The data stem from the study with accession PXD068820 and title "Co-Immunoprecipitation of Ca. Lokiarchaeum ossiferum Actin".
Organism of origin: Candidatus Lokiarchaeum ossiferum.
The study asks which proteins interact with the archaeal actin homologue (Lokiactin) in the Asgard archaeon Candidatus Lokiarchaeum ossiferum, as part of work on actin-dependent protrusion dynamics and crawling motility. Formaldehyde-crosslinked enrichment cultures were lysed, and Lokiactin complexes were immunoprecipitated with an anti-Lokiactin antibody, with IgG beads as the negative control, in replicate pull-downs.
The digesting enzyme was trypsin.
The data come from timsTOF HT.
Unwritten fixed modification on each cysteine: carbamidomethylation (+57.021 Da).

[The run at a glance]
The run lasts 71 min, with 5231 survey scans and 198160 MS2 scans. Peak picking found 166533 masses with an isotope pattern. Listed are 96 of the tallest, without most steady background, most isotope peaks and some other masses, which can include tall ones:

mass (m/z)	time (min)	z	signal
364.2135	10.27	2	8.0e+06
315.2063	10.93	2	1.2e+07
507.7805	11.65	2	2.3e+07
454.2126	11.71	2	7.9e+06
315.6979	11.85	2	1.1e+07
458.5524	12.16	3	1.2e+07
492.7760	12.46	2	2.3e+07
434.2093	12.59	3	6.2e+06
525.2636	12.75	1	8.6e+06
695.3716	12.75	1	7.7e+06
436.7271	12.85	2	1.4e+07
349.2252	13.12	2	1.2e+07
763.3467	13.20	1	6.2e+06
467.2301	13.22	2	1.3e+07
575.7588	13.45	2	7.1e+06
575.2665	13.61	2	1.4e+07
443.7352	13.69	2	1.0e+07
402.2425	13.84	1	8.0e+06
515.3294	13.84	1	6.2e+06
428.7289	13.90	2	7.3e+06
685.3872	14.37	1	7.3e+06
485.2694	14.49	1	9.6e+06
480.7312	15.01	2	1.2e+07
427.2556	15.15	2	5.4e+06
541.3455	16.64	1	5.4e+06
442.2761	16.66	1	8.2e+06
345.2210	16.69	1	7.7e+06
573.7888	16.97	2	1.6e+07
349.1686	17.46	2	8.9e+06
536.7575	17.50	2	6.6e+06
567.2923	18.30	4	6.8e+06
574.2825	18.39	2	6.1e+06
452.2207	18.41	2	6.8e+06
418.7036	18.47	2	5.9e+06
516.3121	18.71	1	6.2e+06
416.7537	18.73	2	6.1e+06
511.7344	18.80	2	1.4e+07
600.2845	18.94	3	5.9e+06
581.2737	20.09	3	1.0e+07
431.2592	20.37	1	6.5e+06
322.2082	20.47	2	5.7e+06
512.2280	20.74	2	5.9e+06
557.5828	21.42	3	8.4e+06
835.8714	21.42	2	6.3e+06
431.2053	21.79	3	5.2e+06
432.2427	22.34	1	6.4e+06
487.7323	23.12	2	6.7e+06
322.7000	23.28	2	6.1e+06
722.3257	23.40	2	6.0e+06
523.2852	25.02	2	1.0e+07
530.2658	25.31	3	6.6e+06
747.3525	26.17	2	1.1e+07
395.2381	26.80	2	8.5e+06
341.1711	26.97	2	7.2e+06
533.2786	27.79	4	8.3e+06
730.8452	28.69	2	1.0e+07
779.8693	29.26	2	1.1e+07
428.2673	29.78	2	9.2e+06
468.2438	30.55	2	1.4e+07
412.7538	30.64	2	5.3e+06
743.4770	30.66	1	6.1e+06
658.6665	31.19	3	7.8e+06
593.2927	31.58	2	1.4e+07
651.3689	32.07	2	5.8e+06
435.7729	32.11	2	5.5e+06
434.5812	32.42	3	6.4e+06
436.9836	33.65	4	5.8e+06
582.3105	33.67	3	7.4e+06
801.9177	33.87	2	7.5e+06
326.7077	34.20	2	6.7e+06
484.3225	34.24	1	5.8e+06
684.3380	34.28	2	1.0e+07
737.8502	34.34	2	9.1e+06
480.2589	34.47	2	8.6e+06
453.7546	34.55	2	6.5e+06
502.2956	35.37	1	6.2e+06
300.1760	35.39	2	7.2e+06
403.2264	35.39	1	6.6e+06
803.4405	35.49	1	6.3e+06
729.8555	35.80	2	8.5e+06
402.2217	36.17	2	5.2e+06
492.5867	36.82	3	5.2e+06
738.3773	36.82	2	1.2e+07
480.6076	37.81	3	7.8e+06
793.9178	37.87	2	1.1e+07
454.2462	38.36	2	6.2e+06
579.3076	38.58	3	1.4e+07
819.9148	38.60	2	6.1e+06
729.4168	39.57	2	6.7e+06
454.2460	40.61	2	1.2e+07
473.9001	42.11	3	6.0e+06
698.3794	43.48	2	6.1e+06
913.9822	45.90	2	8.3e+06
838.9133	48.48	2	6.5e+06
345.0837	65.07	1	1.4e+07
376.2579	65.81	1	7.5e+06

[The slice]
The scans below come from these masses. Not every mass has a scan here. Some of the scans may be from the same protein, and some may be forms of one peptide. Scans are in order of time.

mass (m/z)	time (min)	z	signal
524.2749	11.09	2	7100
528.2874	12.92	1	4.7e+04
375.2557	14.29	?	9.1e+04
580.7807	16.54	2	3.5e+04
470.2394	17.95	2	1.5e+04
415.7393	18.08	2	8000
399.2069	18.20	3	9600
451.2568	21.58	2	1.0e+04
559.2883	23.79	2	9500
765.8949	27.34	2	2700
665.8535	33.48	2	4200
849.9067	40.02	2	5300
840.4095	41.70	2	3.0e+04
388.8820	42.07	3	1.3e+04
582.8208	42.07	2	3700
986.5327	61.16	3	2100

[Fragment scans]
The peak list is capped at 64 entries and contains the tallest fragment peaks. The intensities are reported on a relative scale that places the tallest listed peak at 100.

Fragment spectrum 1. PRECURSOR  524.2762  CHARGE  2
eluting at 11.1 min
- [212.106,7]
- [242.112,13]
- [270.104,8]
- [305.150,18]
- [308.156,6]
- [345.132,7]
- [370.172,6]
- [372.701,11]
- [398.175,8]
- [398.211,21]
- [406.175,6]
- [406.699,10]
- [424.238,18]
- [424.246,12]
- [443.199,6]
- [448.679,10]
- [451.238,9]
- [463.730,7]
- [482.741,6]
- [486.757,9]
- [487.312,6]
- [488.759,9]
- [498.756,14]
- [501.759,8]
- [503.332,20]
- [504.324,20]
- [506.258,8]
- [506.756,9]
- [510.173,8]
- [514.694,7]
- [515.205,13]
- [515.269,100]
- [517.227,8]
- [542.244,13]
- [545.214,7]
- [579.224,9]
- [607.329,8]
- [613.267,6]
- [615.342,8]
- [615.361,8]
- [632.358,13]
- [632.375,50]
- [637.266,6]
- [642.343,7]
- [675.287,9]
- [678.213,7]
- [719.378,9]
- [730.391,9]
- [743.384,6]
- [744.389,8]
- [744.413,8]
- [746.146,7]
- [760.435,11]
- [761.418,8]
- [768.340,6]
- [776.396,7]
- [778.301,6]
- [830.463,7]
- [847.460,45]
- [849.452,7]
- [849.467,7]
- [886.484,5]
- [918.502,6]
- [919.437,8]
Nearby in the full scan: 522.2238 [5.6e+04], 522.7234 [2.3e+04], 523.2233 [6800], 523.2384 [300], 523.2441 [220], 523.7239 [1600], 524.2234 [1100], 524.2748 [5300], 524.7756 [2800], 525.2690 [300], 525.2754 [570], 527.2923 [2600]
Candidates, best first:
1. EASQEISRK 0.99
Peaks accounted for: y(7)++ at 424.238; y(8)-NH3++ at 451.238; y(4) at 503.332; prec-H2O++ at 515.269; y(5)-NH3 at 615.342; y(5) at 632.375; y(6) at 760.435; y(7) at 847.460; y(8) at 918.502

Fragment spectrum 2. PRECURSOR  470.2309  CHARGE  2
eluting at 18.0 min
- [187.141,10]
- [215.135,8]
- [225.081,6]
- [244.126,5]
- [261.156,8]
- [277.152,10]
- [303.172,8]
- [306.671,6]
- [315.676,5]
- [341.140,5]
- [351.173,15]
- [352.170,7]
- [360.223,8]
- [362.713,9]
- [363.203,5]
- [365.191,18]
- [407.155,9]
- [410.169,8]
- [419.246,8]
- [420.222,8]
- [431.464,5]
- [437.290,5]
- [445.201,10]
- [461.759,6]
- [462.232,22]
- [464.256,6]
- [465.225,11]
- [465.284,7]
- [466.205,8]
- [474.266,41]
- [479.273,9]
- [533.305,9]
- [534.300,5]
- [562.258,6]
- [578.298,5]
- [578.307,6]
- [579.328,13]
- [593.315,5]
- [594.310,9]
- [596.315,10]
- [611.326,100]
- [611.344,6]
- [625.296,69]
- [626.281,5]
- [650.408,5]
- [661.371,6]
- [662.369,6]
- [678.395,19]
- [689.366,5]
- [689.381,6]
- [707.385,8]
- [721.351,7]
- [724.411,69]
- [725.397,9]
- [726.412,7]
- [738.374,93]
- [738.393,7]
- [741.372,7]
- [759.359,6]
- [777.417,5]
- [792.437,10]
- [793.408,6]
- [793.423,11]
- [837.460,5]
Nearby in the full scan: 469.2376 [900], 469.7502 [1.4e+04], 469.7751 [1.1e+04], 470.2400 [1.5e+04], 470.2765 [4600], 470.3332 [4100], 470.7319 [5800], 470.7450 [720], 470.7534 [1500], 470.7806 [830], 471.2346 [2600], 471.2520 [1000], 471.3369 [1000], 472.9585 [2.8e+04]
Candidates, best first:
1. YDQIGSTR 0.90
Peaks accounted for: y(3) at 363.203; b(3) at 407.155; y(4) at 420.222; y(5) at 533.305; y(6) at 661.371; y(7)-NH3 at 759.359

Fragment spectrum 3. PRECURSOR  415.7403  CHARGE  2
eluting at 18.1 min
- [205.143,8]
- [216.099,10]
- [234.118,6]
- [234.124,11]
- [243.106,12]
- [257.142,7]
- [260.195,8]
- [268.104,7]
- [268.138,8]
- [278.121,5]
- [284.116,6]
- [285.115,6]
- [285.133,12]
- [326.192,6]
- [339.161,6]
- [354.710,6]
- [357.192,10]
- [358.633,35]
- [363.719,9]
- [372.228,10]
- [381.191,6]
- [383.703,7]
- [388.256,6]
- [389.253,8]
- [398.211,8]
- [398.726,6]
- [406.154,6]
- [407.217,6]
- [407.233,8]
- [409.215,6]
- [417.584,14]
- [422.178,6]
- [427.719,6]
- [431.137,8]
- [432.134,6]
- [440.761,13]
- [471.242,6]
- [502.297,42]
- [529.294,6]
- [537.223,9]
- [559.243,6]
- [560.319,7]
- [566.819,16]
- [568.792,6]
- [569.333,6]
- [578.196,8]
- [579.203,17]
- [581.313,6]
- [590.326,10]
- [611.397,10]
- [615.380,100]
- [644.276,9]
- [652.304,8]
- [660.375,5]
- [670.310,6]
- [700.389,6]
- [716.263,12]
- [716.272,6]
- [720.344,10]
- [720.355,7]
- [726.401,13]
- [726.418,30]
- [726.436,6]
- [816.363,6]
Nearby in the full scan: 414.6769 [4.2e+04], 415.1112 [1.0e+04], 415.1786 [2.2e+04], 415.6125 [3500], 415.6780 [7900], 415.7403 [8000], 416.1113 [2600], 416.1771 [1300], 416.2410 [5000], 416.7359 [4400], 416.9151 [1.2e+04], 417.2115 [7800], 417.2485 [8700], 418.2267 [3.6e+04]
Candidates, best first:
1. SQINQIK 0.95
Peaks accounted for: b(2) at 216.099; y(2) at 260.195; y(6)++ at 372.228; y(3) at 388.256; prec-NH3++ at 407.233; y(4) at 502.297; y(5) at 615.380; y(6)-NH3 at 726.418

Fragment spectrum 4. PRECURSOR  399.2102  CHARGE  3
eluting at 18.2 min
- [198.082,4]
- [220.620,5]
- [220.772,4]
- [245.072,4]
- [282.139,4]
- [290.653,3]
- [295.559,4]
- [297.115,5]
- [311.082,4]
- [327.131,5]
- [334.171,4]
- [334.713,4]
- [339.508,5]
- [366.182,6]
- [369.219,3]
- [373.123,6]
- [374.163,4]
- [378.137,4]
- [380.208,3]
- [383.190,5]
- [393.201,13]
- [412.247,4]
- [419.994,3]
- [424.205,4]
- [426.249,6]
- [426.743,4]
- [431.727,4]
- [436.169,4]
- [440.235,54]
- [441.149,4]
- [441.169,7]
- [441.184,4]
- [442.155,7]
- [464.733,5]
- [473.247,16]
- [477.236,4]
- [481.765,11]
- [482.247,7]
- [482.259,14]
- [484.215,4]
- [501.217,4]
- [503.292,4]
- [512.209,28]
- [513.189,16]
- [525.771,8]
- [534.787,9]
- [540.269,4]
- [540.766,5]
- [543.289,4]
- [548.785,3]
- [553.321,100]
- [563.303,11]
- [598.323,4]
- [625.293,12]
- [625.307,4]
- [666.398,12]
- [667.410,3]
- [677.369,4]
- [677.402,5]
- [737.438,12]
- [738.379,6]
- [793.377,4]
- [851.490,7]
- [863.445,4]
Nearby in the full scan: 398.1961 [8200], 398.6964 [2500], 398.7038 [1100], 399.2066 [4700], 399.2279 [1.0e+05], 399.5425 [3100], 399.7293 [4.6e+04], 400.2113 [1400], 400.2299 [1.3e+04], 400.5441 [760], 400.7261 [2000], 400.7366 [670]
Candidates, best first:
1. QSENAIIHQR 0.99
Peaks accounted for: y(3)++ at 220.620; b(3)-H2O at 327.131; y(6)++ at 369.219; prec-H2O+++ at 393.201; y(7)++ at 426.249; y(3) at 440.235; b(4)-H2O at 441.169; b(4)-NH3 at 442.155; y(8)-H2O++ at 481.765; y(8)-NH3++ at 482.259; b(5)-H2O at 512.209; b(5)-NH3 at 513.189; y(9)-NH3++ at 525.771; y(4) at 553.321; b(6)-H2O at 625.293; y(5) at 666.398; y(6) at 737.438; b(7)-H2O at 738.379; y(7) at 851.490

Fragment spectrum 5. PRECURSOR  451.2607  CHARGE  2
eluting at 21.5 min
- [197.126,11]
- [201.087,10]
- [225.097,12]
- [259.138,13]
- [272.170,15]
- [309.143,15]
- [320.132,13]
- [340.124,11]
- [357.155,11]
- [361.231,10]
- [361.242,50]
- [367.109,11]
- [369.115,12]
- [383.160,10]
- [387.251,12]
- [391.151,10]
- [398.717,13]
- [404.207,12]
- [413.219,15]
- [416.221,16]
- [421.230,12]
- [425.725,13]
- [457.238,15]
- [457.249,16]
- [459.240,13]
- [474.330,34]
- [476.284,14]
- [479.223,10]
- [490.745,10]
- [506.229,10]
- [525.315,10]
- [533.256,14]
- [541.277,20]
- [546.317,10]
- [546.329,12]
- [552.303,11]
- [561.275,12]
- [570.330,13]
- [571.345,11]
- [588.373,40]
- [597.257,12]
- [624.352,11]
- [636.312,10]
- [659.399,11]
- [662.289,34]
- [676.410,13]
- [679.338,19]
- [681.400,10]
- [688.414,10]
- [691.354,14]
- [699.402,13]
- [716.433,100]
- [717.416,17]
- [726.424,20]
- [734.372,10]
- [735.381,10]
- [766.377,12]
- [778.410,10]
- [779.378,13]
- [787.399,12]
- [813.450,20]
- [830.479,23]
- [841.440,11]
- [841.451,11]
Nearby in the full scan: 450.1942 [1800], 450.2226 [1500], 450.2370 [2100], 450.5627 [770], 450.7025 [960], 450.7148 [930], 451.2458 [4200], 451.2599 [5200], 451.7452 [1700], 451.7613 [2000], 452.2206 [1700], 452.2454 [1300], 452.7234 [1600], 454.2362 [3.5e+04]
Candidates, best first:
1. ANQNITLK 0.99
Peaks accounted for: int(NQN) at 357.155; y(3) at 361.242; int(QNIT) at 457.238; y(4) at 474.330; b(5) at 541.277; y(5)-NH3 at 571.345; y(5) at 588.373; y(6)-NH3 at 699.402; y(6) at 716.433; y(7)-NH3 at 813.450; y(7) at 830.479

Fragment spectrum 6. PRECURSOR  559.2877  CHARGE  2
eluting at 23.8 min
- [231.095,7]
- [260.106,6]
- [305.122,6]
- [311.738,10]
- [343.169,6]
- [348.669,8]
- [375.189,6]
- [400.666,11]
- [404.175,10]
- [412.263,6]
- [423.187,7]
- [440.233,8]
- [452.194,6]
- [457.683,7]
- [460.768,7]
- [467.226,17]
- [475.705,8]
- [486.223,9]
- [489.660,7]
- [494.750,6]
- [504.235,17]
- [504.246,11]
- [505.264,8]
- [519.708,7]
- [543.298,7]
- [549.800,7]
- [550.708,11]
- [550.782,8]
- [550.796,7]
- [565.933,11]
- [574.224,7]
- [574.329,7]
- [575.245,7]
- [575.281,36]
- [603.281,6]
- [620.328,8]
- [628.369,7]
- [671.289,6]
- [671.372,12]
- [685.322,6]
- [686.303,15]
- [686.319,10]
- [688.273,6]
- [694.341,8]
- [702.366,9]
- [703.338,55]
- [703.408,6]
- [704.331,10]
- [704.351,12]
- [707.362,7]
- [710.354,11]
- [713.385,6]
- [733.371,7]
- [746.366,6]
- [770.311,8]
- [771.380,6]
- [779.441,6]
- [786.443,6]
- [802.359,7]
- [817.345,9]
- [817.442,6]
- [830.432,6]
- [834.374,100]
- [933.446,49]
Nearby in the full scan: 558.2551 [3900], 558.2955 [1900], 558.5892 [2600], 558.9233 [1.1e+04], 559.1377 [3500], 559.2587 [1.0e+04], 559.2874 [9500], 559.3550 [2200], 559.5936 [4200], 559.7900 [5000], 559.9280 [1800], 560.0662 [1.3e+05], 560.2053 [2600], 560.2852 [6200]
Candidates, best first:
1. ALVMQAENNK 0.99
Peaks accounted for: int(MQ) at 260.106; y(6)-H2O++ at 343.169; y(8)++ at 467.226; y(4)-H2O at 486.223; y(4) at 504.246; b(5) at 543.298; prec-NH3++ at 550.782; y(5) at 575.281; y(6)-H2O at 685.322; y(6)-NH3 at 686.303; y(6) at 703.338; y(7)-NH3 at 817.345; y(7) at 834.374; y(8) at 933.446

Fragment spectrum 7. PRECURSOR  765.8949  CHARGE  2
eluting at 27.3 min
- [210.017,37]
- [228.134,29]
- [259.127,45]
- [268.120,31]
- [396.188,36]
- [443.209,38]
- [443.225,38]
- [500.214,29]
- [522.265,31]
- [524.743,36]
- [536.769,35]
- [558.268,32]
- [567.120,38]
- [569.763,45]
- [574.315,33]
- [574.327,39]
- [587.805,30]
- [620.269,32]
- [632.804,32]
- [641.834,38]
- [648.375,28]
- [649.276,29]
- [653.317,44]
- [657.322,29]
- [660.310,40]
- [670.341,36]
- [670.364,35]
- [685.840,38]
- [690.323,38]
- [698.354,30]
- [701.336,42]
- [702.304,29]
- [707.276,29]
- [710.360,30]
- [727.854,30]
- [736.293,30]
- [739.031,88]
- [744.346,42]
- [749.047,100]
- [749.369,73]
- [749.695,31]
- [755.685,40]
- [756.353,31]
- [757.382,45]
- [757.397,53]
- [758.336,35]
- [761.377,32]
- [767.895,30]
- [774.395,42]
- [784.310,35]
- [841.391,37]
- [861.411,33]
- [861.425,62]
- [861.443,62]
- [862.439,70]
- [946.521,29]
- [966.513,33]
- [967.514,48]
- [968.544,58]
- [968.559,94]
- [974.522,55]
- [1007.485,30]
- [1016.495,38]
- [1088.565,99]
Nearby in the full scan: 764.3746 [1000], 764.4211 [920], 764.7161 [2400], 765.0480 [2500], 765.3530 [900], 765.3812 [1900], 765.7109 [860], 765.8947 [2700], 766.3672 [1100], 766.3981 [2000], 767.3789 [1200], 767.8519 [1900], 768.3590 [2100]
Candidates, best first:
1. INNTNLSAEEVAQK 0.90
Peaks accounted for: b(2) at 228.134; b(4) at 443.225; y(5) at 574.315; b(6)-NH3 at 653.317; b(6) at 670.341; b(7) at 757.382; y(7) at 774.395; y(8) at 861.425; y(9) at 974.522; y(10) at 1088.565

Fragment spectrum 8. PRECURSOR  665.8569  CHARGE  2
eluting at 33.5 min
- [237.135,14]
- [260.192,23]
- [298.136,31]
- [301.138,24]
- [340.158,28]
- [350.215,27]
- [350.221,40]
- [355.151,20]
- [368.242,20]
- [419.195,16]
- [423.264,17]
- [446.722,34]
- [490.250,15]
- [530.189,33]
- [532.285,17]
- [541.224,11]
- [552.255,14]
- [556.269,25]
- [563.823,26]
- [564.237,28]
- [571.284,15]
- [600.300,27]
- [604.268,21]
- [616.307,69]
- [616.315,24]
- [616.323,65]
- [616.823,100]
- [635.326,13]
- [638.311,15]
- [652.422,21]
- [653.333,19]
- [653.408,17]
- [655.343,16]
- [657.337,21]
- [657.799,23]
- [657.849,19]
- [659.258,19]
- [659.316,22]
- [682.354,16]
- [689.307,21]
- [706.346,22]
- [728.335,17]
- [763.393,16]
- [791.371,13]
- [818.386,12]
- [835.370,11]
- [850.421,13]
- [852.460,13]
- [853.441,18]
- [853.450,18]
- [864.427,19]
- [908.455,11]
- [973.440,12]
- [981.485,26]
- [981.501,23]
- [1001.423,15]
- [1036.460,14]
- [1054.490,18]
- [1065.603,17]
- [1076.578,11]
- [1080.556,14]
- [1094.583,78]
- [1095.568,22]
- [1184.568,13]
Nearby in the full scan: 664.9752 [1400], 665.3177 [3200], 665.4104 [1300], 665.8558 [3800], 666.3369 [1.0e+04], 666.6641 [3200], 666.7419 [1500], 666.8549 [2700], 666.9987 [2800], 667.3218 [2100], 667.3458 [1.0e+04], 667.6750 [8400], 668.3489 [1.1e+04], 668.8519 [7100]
Candidates, best first:
1. VHLEQAETYLK 0.99
Peaks accounted for: b(2) at 237.135; b(3) at 350.221; y(3) at 423.264; y(10)++ at 616.323; prec-NH3++ at 657.337; y(7) at 852.460; b(8) at 908.455; y(8) at 981.485; b(9)-NH3 at 1054.490; y(9)-H2O at 1076.578; y(9) at 1094.583

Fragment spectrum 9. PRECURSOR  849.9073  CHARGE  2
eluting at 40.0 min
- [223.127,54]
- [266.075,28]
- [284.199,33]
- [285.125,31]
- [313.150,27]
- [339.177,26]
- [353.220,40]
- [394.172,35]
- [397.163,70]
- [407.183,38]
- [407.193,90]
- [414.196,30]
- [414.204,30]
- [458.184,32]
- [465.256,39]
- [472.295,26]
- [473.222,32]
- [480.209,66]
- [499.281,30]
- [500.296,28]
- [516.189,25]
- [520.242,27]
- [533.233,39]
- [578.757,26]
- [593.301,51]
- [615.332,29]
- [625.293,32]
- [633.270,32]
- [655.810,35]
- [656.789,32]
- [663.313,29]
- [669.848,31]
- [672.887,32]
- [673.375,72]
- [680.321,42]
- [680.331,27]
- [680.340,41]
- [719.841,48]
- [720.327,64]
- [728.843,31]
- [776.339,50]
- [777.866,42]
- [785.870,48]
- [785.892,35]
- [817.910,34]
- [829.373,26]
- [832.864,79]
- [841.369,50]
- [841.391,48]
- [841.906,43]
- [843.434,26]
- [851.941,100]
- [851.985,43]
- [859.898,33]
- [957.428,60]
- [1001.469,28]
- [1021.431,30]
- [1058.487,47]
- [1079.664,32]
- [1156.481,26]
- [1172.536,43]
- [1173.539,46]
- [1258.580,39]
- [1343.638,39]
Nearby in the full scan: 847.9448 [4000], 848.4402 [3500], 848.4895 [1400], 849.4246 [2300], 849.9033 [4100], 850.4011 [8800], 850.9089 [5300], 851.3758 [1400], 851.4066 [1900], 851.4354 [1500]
Candidates, best first:
1. ELNGLNTNYSSVMEK 0.99
Peaks accounted for: y(3) at 407.193; b(4) at 414.196; y(5) at 593.301; y(6)-NH3 at 663.313; y(6) at 680.331; y(13)-H2O++ at 719.841; y(13)-NH3++ at 720.327; y(13)++ at 728.843; prec-NH3++ at 841.391; y(8) at 957.428; b(9)-H2O at 1001.469; y(9) at 1058.487; y(10) at 1172.536; y(10) M+1 at 1173.539

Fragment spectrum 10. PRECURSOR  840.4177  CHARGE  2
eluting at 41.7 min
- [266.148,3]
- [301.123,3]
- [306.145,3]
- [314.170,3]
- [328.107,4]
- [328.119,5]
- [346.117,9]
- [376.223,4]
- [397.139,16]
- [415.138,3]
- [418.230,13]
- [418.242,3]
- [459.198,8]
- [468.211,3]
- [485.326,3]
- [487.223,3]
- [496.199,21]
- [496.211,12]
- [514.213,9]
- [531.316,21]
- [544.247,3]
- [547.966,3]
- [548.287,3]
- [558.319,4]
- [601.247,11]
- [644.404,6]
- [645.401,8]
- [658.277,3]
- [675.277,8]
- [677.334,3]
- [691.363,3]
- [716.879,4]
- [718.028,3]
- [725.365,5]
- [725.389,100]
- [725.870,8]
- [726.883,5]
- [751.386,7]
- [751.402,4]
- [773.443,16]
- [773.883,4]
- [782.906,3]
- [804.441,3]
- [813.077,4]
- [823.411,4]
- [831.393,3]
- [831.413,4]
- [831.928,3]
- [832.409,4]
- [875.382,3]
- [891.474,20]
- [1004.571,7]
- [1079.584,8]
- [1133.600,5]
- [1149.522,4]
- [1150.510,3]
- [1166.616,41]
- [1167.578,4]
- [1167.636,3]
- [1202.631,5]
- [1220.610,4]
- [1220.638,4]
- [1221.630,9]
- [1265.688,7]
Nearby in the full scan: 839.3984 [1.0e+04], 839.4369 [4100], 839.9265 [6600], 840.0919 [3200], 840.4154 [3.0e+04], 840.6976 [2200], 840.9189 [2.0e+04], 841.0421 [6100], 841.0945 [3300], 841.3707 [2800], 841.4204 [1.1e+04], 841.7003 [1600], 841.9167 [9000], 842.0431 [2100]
Candidates, best first:
1. CANISEISLESVQTK isolated at M+1 0.99
Peaks accounted for: b(3)-H2O at 328.107; b(3) at 346.117; y(3) at 376.223; b(4) at 459.198; b(6) at 675.277; y(6) at 691.363; y(14)-NH3++ at 751.386; y(7) at 804.441; prec-NH3++ at 831.413; b(8) at 875.382; y(8) at 891.474; y(9) at 1004.571; y(10) at 1133.600; y(11)-H2O at 1202.631; y(11) at 1220.638

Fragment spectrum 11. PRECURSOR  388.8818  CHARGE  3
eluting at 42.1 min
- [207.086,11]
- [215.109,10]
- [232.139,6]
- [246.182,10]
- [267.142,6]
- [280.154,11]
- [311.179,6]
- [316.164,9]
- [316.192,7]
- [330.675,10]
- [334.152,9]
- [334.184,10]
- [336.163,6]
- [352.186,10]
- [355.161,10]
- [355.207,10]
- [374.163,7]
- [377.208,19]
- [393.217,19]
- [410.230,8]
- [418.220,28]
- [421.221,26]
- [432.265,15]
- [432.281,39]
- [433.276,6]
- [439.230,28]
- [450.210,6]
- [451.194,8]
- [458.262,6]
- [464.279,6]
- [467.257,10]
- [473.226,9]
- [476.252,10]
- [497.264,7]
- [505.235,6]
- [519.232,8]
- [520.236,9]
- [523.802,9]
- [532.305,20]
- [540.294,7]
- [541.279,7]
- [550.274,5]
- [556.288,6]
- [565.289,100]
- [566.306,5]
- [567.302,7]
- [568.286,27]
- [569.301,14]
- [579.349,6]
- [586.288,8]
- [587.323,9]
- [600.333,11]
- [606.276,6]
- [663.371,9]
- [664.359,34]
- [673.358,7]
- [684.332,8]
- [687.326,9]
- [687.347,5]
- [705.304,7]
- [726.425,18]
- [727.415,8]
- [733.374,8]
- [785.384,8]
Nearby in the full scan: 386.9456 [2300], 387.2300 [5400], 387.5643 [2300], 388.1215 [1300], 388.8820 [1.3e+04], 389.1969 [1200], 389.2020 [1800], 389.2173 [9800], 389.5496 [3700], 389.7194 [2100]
Candidates, best first:
1. TIHSFFSVVK 0.95
Peaks accounted for: y(2) at 246.182; b(3)-H2O at 334.184; b(4)-H2O at 421.221; y(4) at 432.281; b(4) at 439.230; int(HSFF) at 519.232; y(9)++ at 532.305; b(5)-H2O at 568.286; y(5) at 579.349; b(5) at 586.288; y(6) at 726.425; b(6) at 733.374

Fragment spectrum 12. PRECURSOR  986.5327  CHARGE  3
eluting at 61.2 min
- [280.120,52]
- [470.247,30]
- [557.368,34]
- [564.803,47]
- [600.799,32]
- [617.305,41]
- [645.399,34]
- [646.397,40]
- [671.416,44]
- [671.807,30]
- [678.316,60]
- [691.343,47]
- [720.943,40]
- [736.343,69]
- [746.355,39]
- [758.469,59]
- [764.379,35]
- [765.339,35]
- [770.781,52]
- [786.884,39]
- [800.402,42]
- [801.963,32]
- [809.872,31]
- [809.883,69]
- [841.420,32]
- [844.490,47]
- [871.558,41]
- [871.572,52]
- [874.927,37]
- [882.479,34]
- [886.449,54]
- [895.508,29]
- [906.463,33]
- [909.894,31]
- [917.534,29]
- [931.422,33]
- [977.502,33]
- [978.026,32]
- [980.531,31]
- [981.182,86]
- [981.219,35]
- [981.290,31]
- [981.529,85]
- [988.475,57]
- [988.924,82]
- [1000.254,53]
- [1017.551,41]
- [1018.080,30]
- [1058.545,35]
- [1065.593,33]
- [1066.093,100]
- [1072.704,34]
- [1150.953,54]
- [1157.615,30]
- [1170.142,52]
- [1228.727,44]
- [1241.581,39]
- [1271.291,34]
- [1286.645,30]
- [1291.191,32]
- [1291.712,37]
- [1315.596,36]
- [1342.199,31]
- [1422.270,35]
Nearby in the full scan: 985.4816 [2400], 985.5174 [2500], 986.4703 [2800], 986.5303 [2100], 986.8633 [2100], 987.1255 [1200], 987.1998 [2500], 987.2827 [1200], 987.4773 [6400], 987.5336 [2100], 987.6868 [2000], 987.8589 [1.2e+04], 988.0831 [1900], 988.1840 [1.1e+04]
Candidates, best first:
1. NYTIQAHPAETEYVIDQIILEQIKK 0.90
Peaks accounted for: y(5) at 645.399; b(12)++ at 678.316; b(6) at 691.343; y(6) at 758.469; y(13)++ at 801.963; y(7) at 871.558; prec-H2O+++ at 980.531; y(16)++ at 981.529; y(18)++ at 1065.593; b(23)++ at 1342.199; y(24)++ at 1422.270

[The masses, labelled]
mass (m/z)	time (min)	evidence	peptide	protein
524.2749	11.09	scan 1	EASQEISRK	Adenylosuccinate lyase (A0ABY6HW12)
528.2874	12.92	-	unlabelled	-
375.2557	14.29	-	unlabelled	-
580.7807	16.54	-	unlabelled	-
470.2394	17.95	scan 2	YDQIGSTR	MalT-like TPR region domain-containing protein (A0ABY6HQV6)
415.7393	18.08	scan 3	SQINQIK	MalT-like TPR region domain-containing protein (A0ABY6HQV6)
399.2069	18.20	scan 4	QSENAIIHQR	MalT-like TPR region domain-containing protein (A0ABY6HQV6)
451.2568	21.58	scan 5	ANQNITLK	Chromosome partition protein Smc (A0ABY6HTL7)
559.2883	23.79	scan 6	ALVMQAENNK	Adenylosuccinate lyase (A0ABY6HW12)
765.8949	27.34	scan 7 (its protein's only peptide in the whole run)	INNTNLSAEEVAQK	Shikimate kinase (A0ABY6HYF2) (rests on one peptide)
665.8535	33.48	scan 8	VHLEQAETYLK	MalT-like TPR region domain-containing protein (A0ABY6HQV6)
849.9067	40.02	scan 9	ELNGLNTNYSSVMEK	Chromosome partition protein Smc (A0ABY6HTL7)
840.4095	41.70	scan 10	CANISEISLESVQTK isolated at M+1	Helicase ATP-binding domain-containing protein (A0ABY6HQD2)
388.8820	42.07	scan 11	TIHSFFSVVK	Helicase ATP-binding domain-containing protein (A0ABY6HQD2)
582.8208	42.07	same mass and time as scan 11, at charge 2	TIHSFFSVVK	Helicase ATP-binding domain-containing protein (A0ABY6HQD2)
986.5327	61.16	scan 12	NYTIQAHPAETEYVIDQIILEQIKK	Helicase ATP-binding domain-containing protein (A0ABY6HQD2)

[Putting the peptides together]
- Scans 1 and 6: 2 peptides of Adenylosuccinate lyase (NEF87_003996, A0ABY6HW12). These scans cover residues 51-59 and 135-144 of its 459 residues.
- Scans 2, 3, 4 and 8: 4 peptides of MalT-like TPR region domain-containing protein (NEF87_001244, A0ABY6HQV6). These scans cover residues 194-201, 316-325, 341-351 and 482-488 of its 640 residues.
- Scans 5 and 9: 2 peptides of Chromosome partition protein Smc (NEF87_003143, A0ABY6HTL7). These scans cover residues 41-63 of its 139 residues.
- Scans 10, 11 and 12: 3 peptides of Helicase ATP-binding domain-containing protein (NEF87_001046, A0ABY6HQD2). These scans cover residues 781-805, 816-830 and 840-849 of its 849 residues.